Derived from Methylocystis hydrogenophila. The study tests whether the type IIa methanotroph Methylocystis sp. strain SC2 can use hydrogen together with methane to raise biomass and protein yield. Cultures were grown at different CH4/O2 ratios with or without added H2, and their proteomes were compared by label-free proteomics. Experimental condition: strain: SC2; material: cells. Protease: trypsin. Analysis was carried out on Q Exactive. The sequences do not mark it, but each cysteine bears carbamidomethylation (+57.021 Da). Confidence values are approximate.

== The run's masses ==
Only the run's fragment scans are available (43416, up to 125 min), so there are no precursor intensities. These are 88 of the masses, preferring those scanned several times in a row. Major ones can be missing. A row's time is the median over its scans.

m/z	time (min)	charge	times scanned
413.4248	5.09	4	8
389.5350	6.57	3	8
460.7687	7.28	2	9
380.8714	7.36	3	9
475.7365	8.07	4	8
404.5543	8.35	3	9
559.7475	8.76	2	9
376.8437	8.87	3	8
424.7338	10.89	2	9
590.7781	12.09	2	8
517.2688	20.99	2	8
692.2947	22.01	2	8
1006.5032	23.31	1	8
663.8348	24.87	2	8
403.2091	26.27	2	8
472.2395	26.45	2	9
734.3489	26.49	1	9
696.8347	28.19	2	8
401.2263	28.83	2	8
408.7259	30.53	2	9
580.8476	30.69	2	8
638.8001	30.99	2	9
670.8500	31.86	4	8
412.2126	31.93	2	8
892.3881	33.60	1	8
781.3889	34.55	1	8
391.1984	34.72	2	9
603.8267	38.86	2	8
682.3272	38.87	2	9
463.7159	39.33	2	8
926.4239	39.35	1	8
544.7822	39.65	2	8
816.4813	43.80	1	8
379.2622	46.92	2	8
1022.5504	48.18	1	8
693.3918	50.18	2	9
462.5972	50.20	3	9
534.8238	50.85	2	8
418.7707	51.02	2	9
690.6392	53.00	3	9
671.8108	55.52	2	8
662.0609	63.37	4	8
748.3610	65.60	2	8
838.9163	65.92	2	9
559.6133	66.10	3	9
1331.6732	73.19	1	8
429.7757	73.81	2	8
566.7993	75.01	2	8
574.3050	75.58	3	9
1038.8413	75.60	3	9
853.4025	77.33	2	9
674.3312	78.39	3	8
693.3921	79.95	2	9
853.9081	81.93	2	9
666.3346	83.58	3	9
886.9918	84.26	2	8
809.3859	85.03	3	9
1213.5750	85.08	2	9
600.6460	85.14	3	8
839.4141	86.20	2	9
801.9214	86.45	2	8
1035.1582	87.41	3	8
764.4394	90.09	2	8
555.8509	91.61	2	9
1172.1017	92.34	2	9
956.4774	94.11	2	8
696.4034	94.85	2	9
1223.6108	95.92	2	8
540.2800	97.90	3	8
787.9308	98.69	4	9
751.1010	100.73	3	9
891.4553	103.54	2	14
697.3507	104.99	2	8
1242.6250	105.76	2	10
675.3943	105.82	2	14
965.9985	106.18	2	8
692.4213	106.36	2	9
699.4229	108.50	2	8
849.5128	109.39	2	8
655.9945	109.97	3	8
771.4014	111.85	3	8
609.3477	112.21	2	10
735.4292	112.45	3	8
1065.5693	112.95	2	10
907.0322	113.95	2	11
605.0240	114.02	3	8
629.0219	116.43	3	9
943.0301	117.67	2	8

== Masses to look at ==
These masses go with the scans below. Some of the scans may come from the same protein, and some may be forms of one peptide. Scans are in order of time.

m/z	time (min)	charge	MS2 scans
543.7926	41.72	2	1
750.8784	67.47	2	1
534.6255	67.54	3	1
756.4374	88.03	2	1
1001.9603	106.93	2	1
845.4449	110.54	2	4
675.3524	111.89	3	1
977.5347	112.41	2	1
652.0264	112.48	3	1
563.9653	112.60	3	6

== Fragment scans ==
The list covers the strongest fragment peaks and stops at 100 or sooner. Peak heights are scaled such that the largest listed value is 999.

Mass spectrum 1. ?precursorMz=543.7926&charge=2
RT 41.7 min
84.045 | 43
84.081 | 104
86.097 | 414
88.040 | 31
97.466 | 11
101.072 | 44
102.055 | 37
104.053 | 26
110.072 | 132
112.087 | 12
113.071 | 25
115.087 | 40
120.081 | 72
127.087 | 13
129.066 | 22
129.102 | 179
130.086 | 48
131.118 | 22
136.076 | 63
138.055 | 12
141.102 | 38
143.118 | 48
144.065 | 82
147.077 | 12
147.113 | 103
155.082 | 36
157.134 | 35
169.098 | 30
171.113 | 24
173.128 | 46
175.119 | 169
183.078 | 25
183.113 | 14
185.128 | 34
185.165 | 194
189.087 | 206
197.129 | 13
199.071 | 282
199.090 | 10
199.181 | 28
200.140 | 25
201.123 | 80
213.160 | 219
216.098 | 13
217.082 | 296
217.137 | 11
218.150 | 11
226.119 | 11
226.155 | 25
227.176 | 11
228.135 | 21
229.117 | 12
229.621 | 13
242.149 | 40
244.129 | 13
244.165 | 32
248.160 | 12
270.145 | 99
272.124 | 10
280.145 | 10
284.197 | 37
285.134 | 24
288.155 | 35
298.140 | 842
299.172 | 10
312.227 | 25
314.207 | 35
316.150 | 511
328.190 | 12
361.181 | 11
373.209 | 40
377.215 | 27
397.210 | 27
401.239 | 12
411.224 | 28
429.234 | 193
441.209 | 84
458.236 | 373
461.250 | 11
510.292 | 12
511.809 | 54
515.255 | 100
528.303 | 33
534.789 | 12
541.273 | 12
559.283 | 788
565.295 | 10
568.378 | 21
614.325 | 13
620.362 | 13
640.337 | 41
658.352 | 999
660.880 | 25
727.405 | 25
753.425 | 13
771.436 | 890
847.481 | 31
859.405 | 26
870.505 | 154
Hits:
  DTVLVTPGER (confident)
Source protein: Multicopper oxidase CueO (EHO51_10665, A0A3G8M578, Methylocystis rosea)
Ions assigned: immonium E-H2O 84.045; immonium L/I 86.097; a1 88.040; immonium E 102.055; immonium R-NH3 112.087; internal PG-CO 127.087; internal PG 155.082; internal TV-CO 173.128; y1 175.119; internal TV-H2O 183.113; internal VL-CO 185.165; a2 189.087; b2-H2O 199.071; internal TV 201.123; internal VL 213.160; b2 217.082; y5 2+ 280.145; a3 288.155; b3-H2O 298.140; internal VLV 312.227; internal TVL 314.207; b3 316.150; y3 361.181; y7-H2O 2+ 377.215; a4 401.239; b4-H2O 411.224; b4 429.234; y4-NH3 441.209; y4 458.236; b5-H2O 510.292; b5 528.303; prec-H2O 2+ 534.789; y5-H2O 541.273; y5 559.283; y6-H2O 640.337; y6 658.352; y7-H2O 753.425; y7 771.436; y8 870.505

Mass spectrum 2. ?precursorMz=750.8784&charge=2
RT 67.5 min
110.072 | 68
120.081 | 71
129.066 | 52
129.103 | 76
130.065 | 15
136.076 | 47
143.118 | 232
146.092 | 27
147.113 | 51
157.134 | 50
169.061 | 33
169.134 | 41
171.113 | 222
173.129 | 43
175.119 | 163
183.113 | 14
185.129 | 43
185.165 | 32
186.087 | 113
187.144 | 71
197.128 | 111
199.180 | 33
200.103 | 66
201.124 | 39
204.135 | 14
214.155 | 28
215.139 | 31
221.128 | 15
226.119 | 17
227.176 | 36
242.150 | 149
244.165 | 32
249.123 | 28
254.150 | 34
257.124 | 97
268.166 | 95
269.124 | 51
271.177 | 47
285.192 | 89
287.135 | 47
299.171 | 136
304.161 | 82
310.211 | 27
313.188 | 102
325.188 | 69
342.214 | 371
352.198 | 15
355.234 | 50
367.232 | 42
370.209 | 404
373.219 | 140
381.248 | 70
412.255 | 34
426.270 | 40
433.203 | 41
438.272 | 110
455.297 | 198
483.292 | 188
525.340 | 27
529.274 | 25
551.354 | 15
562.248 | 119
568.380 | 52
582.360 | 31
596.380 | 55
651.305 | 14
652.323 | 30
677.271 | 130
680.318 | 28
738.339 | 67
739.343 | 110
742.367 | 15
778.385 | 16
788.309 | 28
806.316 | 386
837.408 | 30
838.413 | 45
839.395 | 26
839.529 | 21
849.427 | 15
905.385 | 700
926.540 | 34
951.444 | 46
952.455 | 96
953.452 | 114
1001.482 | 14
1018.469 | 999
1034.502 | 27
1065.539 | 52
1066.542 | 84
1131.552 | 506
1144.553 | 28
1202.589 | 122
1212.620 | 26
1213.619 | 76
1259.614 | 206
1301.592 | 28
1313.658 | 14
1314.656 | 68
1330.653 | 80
Hits:
  GLAGAIIVEDEEER (confident)
Source protein: Multicopper oxidase CueO (EHO51_10665, A0A3G8M578, Methylocystis rosea)
Ions assigned: internal AG 129.066; a2 143.118; internal LA-CO 157.134; b2 171.113; y1 175.119; internal LA 185.129; internal II-CO 199.180; internal AGA 200.103; a3 214.155; internal II 227.176; b3 242.150; a4 271.177; y2-NH3 287.135; b4 299.171; y2 304.161; internal LAGA 313.188; a5 342.214; b5-H2O 352.198; internal GAII 355.234; b5 370.209; y3 433.203; a6 455.297; b6 483.292; y4 562.248; a7 568.380; b7 596.380; y5 677.271; prec-NH3 2+ 742.367; y6-H2O 788.309; y6 806.316; y7 905.385; y8 1018.469; y9 1131.552; y10 1202.589; y11 1259.614; y12 1330.653

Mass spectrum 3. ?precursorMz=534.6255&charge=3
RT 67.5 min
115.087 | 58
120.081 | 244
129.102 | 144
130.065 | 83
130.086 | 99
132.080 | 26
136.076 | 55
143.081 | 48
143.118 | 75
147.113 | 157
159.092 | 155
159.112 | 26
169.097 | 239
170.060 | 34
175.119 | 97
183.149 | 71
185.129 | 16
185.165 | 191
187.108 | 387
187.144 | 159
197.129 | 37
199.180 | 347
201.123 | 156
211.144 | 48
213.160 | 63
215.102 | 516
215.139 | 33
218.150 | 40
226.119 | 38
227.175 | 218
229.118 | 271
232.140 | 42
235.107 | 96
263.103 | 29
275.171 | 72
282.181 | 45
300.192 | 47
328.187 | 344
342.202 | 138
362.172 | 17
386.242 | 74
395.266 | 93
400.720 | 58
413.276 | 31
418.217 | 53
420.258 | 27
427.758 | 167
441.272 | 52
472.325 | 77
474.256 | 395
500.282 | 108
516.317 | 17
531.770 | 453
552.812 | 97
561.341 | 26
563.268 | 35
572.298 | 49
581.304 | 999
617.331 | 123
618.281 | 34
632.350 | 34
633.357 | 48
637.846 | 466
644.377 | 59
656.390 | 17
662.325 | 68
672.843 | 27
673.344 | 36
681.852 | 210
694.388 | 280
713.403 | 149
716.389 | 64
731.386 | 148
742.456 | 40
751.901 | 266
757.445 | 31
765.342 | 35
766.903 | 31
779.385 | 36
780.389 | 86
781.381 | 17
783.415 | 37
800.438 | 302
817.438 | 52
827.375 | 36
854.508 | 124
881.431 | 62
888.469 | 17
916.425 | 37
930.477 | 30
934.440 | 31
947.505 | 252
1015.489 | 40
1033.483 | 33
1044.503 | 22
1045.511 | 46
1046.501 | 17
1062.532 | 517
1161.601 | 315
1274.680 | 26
Hits:
  VDLIVDFSGRPQGAK (confident)
Source protein: Multicopper oxidase CueO (EHO51_10665, A0A3G8M578, Methylocystis rosea)
Ions assigned: immonium F 120.081; y1-H2O 129.102; y1-NH3 130.086; y1 147.113; internal IV-CO 185.165; a2 187.108; internal LI-CO 199.180; y2-NH3 201.123; internal IV 213.160; b2 215.102; y2 218.150; internal PQ 226.119; internal LI 227.175; internal DL 229.118; internal FS 235.107; internal DF 263.103; y3 275.171; a3 300.192; b3 328.187; internal DLI 342.202; internal VDF 362.172; y8 2+ 400.720; a4 413.276; b4 441.272; y9 2+ 474.256; y5 500.282; y10 2+ 531.770; y11-H2O 2+ 572.298; y11 2+ 581.304; y12 2+ 637.846; y6 656.390; y13 2+ 694.388; y7 713.403; y14 2+ 751.901; y8-NH3 783.415; y8 800.438; y9-NH3 930.477; y9 947.505; y10-NH3 1045.511; y10 1062.532; y11 1161.601; y12 1274.680

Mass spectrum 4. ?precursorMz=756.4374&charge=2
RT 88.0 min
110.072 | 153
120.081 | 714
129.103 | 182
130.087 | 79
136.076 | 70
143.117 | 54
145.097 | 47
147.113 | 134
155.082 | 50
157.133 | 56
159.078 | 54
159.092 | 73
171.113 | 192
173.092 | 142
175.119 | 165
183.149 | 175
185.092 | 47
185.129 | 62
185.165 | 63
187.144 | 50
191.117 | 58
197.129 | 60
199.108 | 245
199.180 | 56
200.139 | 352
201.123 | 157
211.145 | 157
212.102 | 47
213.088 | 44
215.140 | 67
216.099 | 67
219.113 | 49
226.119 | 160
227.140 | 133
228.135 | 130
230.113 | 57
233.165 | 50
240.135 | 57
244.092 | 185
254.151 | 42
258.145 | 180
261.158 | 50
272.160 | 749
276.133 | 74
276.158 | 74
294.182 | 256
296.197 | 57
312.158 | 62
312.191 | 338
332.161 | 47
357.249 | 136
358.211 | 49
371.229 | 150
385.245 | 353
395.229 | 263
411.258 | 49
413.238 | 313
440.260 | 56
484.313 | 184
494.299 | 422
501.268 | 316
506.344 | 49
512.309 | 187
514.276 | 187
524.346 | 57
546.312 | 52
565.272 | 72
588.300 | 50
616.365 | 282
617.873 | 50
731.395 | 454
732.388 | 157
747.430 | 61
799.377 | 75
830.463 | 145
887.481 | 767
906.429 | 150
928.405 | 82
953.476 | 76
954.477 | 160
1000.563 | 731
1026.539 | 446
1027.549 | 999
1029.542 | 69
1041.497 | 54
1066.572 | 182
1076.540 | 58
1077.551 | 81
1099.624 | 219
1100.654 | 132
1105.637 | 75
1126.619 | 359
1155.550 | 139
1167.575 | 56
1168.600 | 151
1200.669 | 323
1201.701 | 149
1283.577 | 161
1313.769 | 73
Hits:
  TPLTVIGVDGGLLEK (confident)
Source protein: Multicopper oxidase CueO (EHO51_10665, A0A3G8M578, Methylocystis rosea)
Ions assigned: y1-H2O 129.103; y1-NH3 130.087; y1 147.113; a2 171.113; b2 199.108; internal GGL 228.135; y2-H2O 258.145; y2 276.158; b3-H2O 294.182; b3 312.191; y3-H2O 371.229; b4-H2O 395.229; internal PLTV 411.258; b4 413.238; y4-H2O 484.313; b5-H2O 494.299; b5 512.309; internal PLTVI 524.346; y6 616.365; y7 731.395; prec-H2O 2+ 747.430; y8 830.463; y9 887.481; y10 1000.563; y11 1099.624; b12-H2O 1105.637; y12 1200.669; y13 1313.769
Likely also present: SALIVPIDLSPQEK (2+), giving b2 159.078; b3 272.160; b4 385.245; y4 501.268; y5 588.300; y9 1026.539

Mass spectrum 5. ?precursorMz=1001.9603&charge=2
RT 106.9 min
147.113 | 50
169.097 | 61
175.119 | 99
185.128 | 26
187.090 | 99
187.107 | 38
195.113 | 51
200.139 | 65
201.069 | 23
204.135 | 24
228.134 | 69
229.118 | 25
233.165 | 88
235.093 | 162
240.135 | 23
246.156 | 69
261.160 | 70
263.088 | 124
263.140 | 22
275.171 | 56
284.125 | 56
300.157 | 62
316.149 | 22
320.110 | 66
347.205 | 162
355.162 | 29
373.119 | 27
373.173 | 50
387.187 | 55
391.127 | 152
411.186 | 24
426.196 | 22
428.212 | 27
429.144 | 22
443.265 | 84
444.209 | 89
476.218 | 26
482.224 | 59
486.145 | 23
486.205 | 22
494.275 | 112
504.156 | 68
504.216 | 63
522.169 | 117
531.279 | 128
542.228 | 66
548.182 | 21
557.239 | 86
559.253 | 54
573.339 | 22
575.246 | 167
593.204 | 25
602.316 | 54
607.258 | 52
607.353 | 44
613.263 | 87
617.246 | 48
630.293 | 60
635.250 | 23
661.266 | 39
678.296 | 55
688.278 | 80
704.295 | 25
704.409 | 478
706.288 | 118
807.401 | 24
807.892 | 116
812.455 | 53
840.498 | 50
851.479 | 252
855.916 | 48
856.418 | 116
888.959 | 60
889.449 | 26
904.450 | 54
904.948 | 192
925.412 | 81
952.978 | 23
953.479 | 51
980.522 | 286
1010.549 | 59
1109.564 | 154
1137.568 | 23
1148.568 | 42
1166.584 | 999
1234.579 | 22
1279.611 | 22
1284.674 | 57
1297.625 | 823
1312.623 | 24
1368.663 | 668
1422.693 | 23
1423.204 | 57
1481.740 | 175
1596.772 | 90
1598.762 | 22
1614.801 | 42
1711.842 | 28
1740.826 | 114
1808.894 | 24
Hits:
  MMGSDLAMGEEFPLFTAR (confident)
Source protein: a variant or close relative of Multicopper oxidase CueO (EHO51_10665, A0A3G8M578, Methylocystis rosea)
Ions assigned: y1 175.119; internal LA 185.128; internal DL 229.118; internal LF-CO 233.165; a2 235.093; y2 246.156; internal LF 261.160; b2 263.088; internal DLA 300.157; internal SDL 316.149; b3 320.110; y3 347.205; internal GSDL 373.173; internal SDLA 387.187; internal MGSD 391.127; y4 494.275; b5-H2O 504.156; b5 522.169; a6 607.258; y5 607.353; b6-H2O 617.246; b6 635.250; a7 678.296; b7-H2O 688.278; y6 704.409; b7 706.288; y7 851.479; y8 980.522; y9 1109.564; y10-H2O 1148.568; y10 1166.584; y11-H2O 1279.611; y11 1297.625; y12 1368.663; y13 1481.740; y14 1596.772; y16 1740.826

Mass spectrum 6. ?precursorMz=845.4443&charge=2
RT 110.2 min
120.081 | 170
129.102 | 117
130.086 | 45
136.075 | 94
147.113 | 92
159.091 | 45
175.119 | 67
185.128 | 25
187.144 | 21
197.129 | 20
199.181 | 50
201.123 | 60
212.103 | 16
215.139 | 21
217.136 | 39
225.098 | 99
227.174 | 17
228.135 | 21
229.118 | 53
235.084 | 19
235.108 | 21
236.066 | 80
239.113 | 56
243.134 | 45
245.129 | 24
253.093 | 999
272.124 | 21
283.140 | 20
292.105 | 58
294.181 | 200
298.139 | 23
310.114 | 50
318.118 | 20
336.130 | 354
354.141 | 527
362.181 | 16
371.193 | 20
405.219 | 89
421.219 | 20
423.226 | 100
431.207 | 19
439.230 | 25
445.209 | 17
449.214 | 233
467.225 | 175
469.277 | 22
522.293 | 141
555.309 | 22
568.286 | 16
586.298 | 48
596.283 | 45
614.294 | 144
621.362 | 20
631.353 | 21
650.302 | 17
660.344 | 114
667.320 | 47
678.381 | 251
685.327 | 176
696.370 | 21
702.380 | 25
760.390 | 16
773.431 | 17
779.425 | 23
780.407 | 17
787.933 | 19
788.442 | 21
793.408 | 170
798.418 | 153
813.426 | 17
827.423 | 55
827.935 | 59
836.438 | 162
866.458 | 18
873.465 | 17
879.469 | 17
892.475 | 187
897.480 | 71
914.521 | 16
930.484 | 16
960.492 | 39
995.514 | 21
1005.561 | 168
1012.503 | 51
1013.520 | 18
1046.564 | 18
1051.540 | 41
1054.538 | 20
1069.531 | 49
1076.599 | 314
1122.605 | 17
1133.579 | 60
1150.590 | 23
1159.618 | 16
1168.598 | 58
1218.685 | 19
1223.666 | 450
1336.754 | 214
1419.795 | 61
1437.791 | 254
Hits:
  DHTLFALVDGVVEFK (confident)
Source protein: Large ribosomal subunit protein bL27 (rpmA, A0A3G8M652, Methylocystis rosea)
Ions assigned: immonium F 120.081; y1-H2O 129.102; y1-NH3 130.086; y1 147.113; internal AL 185.128; internal TL-CO 187.144; internal TL-H2O 197.129; internal VE-CO 201.123; internal TL 215.139; a2 225.098; internal VE 229.118; b2-H2O 235.084; internal HT 239.113; b2 253.093; internal VDG 272.124; y2 294.181; b3-H2O 336.130; b3 354.141; internal VDGV 371.193; y3 423.226; a4 439.230; b4-H2O 449.214; b4 467.225; y4 522.293; a5 586.298; b5-H2O 596.283; b5 614.294; y5 621.362; b6-H2O 667.320; y6 678.381; b6 685.327; y14-NH3 2+ 779.425; b7-H2O 780.407; y14 2+ 787.933; y14 2+ isotope 788.442; y7 793.408; b7 798.418; prec-H2O 2+ 836.438; b8-H2O 879.469; y8 892.475; b8 897.480; y9 1005.561; b9 1012.503; b10 1069.531; y10 1076.599; b11-H2O 1150.590; b11 1168.598; y11 1223.666; y12 1336.754; y13-H2O 1419.795; y13 1437.791

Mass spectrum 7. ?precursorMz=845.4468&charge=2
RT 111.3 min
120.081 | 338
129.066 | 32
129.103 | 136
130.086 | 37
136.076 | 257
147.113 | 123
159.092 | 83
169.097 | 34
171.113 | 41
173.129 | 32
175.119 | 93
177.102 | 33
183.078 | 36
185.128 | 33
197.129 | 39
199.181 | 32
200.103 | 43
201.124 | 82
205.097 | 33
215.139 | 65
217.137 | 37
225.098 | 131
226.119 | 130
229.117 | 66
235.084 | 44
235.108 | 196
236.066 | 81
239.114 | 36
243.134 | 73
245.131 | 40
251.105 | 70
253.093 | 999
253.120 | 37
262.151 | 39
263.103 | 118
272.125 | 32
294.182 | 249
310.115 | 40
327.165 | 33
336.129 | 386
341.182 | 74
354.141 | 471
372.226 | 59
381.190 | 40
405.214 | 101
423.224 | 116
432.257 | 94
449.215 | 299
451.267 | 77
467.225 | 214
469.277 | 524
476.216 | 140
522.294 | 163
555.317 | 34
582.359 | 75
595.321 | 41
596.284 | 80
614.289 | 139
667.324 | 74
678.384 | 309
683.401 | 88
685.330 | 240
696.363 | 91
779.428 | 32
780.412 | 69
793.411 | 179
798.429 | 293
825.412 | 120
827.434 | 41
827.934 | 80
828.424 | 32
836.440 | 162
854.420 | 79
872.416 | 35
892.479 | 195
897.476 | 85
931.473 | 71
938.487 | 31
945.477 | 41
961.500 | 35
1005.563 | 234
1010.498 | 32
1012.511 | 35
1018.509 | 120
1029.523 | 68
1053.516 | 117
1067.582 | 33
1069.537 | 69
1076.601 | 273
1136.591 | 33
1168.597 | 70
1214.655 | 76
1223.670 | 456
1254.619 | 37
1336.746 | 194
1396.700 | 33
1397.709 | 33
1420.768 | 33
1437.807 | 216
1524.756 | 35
Same precursor as scan 6. The peaks in common include scan 6's y6, y7, y8, y9, y10, y11, y12 and y13.
Hits:
  DHTLFALVDGVVEFK (confident)
Source protein: Large ribosomal subunit protein bL27 (rpmA, A0A3G8M652, Methylocystis rosea)
Ions assigned: immonium F 120.081; y1-H2O 129.103; y1-NH3 130.086; y1 147.113; internal AL 185.128; internal TL-H2O 197.129; internal VE-CO 201.124; internal TL 215.139; a2 225.098; internal VE 229.117; b2-H2O 235.084; internal HT 239.114; b2 253.093; internal VDG 272.125; y2 294.182; b3-H2O 336.129; b3 354.141; y3-H2O 405.214; y3 423.224; b4-H2O 449.215; b4 467.225; y4 522.294; b5-H2O 596.284; b5 614.289; b6-H2O 667.324; y6 678.384; b6 685.330; y14-NH3 2+ 779.428; b7-H2O 780.412; y7 793.411; prec-H2O 2+ 836.440; y8 892.479; b8 897.476; y9 1005.563; b9 1012.511; b10 1069.537; y10 1076.601; b11 1168.597; y11 1223.670; y12 1336.746; b13 1396.700; b13 isotope 1397.709; y13-NH3 1420.768; y13 1437.807

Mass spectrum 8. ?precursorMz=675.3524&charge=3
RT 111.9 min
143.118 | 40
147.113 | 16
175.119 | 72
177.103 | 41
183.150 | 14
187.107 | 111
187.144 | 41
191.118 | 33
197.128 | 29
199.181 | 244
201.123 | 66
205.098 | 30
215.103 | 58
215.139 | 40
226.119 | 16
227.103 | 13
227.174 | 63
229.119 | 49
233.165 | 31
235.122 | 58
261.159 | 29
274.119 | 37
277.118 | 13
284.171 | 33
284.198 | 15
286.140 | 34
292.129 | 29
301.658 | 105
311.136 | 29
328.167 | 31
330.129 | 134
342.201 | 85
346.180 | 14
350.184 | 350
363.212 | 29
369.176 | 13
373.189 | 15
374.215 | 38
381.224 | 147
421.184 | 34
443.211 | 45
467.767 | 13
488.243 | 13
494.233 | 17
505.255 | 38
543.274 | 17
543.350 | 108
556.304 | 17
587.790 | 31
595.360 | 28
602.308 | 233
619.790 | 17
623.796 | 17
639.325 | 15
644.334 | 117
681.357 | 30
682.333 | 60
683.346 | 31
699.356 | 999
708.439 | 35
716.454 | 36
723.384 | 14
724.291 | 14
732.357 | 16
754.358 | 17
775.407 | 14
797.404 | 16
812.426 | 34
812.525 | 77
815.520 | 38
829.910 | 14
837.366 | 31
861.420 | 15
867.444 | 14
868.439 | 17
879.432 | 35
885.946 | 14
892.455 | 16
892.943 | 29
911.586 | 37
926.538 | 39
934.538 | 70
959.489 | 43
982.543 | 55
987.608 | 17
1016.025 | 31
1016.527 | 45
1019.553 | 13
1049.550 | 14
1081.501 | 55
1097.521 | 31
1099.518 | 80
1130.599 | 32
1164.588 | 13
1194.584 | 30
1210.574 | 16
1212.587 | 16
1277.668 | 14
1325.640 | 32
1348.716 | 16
Hits:
  LTMLSGEFYGLIPPMAQR (fairly confident)
Source protein: Multicopper oxidase CueO (EHO51_10665, A0A3G8M578, Methylocystis rosea)
Ions assigned: y1 175.119; a2 187.144; b2-H2O 197.128; internal LS 201.123; b2 215.139; internal EF 277.118; internal GLI 284.198; y5 2+ 301.658; b3-H2O 328.167; b3 346.180; y6 2+ 350.184; y3 374.215; y4 505.255; y5 602.308; y6-NH3 682.333; y6 699.356; b7 732.357; b8-H2O 861.420; b8 879.432; y9 982.543; b10-H2O 1081.501; b10 1099.518; b11-H2O 1194.584; b11 1212.587
Likely also present: LIDVDILFLGDHAIDDPELTLPHK (4+), giving y1 147.113; b2 227.174; y2 284.171; b3 342.201; y3 381.224; y5 595.360; y6 708.439; y8 934.538; y10 1164.588; y11 1277.668; y12 1348.716

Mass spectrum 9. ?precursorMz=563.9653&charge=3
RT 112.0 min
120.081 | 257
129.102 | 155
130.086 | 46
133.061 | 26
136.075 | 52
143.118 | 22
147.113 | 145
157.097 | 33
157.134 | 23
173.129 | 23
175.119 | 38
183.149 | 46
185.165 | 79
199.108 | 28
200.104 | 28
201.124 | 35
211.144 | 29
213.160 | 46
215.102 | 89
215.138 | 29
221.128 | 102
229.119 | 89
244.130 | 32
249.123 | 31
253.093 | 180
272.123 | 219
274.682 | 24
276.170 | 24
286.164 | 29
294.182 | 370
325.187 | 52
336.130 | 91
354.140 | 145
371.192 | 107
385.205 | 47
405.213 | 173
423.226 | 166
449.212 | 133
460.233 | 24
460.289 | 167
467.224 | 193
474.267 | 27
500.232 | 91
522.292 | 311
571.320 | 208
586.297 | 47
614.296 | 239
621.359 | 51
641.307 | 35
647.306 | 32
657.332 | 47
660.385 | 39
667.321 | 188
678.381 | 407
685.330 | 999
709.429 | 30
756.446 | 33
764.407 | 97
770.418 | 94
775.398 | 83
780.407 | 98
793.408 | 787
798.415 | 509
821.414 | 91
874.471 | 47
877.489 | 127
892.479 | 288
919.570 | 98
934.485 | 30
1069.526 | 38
Same neutral mass as scan 6, at another charge, but 2 min later. Recurring here: that scan's y1, y2, y3, y4, y5, y6, y7 and y8.
Hits:
  DHTLFALVDGVVEFK (confident)
Source protein: Large ribosomal subunit protein bL27 (rpmA, A0A3G8M652, Methylocystis rosea)
Ions assigned: immonium F 120.081; y1-H2O 129.102; y1-NH3 130.086; y1 147.113; internal GV 157.097; internal LV-CO 185.165; internal VE-CO 201.124; internal LV 213.160; internal VD 215.102; internal TL 215.138; internal VE 229.119; b2 253.093; internal VDG 272.123; y2-H2O 276.170; y2 294.182; b3-H2O 336.130; b3 354.140; internal VDGV 371.192; internal LVDG 385.205; y3-H2O 405.213; y3 423.226; b4-H2O 449.212; b4 467.224; y4 522.292; a5 586.297; b5 614.296; y5 621.359; a6 657.332; b6-H2O 667.321; y6 678.381; b6 685.330; a7 770.418; y7-H2O 775.398; b7-H2O 780.407; y7 793.408; b7 798.415; y8-H2O 874.471; y8 892.479; b10 1069.526

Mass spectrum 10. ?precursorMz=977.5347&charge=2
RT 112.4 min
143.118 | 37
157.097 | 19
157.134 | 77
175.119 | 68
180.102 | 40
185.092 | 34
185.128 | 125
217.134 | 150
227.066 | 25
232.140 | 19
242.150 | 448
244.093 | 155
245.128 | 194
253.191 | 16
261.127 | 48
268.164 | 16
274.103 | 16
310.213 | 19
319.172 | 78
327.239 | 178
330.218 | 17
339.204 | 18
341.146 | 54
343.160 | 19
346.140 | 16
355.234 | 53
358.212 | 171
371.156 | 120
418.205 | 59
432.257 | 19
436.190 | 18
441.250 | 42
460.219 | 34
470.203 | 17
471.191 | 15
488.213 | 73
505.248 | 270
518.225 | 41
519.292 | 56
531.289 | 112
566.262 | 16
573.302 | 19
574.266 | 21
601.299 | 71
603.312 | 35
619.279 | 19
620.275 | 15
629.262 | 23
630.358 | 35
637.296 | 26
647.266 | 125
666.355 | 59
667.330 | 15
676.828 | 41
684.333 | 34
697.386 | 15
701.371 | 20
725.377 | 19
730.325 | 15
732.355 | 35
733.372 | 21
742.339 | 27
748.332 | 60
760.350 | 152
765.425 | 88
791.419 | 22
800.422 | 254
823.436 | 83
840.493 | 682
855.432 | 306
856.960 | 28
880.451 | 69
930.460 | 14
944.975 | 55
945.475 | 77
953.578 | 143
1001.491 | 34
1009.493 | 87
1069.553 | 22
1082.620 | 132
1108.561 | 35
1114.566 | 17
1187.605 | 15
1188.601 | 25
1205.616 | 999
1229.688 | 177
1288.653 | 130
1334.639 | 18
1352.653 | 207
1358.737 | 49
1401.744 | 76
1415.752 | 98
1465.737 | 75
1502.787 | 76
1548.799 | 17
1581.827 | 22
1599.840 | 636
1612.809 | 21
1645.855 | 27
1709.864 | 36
Hits:
  ALGLPSGEFEIPLVIQDR (confident)
Source protein: Multicopper oxidase CueO (EHO51_10665, A0A3G8M578, Methylocystis rosea)
Ions assigned: a2 157.134; y1 175.119; b2 185.128; b3 242.150; internal GLP 268.164; internal SGE 274.103; internal PLV 310.213; a4 327.239; b4 355.234; internal PSGE 371.156; y3 418.205; internal PSGEF 518.225; y4 531.289; y5 630.358; internal PSGEFE 647.266; a8 697.386; b8 725.377; y14-H2O 2+ 791.419; y14 2+ 800.422; y7 840.493; y15 2+ 856.960; y8 953.578; b10 1001.491; y9 1082.620; y10 1229.688; y11 1358.737; y12 1415.752; y13 1502.787; y14-H2O 1581.827; y14 1599.840

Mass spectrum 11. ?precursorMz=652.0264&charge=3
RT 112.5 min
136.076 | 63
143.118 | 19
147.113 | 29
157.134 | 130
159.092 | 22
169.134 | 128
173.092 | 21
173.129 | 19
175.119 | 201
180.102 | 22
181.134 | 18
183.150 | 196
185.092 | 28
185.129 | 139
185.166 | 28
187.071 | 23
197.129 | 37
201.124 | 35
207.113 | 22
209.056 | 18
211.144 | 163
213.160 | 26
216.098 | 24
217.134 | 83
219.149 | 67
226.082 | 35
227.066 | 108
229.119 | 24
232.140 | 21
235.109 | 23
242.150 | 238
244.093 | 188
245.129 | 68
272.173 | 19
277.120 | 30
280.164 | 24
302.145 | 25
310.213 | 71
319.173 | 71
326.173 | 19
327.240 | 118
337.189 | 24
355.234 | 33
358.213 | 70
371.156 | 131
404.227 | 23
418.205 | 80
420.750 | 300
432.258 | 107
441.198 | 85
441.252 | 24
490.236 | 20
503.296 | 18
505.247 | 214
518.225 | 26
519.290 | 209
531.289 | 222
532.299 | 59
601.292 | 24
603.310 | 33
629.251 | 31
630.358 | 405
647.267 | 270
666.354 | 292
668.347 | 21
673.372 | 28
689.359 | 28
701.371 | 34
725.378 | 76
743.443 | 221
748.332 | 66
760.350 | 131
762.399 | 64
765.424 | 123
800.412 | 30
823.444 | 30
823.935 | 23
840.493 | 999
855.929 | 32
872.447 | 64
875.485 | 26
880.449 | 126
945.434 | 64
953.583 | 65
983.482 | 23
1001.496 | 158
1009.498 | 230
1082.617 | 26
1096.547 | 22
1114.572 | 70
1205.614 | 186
Same neutral mass as scan 10, in a different charge state and at about the same time. Shared peaks include that scan's y1, y3, y4, y5, y7, y8, y9 and y14 2+.
Hits:
  ALGLPSGEFEIPLVIQDR (confident)
Source protein: Multicopper oxidase CueO (EHO51_10665, A0A3G8M578, Methylocystis rosea)
Ions assigned: a2 157.134; y1 175.119; internal LP-CO 183.150; internal PS 185.092; b2 185.129; internal LV-CO 185.166; internal GE 187.071; internal LP 211.144; internal LV 213.160; internal QD-CO 216.098; b3 242.150; internal QD 244.093; internal EF 277.120; internal PLV 310.213; a4 327.240; b4 355.234; internal PSGE 371.156; y3 418.205; y7 2+ 420.750; internal PSGEF 518.225; y4 531.289; y5 630.358; internal PSGEFE 647.267; b8 725.378; y6 743.443; y14 2+ 800.412; y7 840.493; b9 872.447; y8 953.583; b10-H2O 983.482; b10 1001.496; y9 1082.617; b11 1114.572

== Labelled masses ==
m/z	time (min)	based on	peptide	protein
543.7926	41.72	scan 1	DTVLVTPGER	Multicopper oxidase CueO (A0A3G8M578)
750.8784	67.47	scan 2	GLAGAIIVEDEEER	Multicopper oxidase CueO (A0A3G8M578)
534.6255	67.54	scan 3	VDLIVDFSGRPQGAK	Multicopper oxidase CueO (A0A3G8M578)
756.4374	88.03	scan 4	TPLTVIGVDGGLLEK	Multicopper oxidase CueO (A0A3G8M578)
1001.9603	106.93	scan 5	MMGSDLAMGEEFPLFTAR	a variant or close relative of Multicopper oxidase CueO (A0A3G8M578)
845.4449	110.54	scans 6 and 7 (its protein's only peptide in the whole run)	DHTLFALVDGVVEFK	rpmA (rests on one peptide)
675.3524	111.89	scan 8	LTMLSGEFYGLIPPMAQR	Multicopper oxidase CueO (A0A3G8M578)
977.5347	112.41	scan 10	ALGLPSGEFEIPLVIQDR	Multicopper oxidase CueO (A0A3G8M578)
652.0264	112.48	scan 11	ALGLPSGEFEIPLVIQDR	Multicopper oxidase CueO (A0A3G8M578)
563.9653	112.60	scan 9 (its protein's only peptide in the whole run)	DHTLFALVDGVVEFK	rpmA (rests on one peptide)

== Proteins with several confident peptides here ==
- Scans 1, 2, 3, 4, 5, 8, 10 and 11: 7 peptides of Multicopper oxidase CueO (EHO51_10665, A0A3G8M578, Methylocystis rosea) or of its close relatives.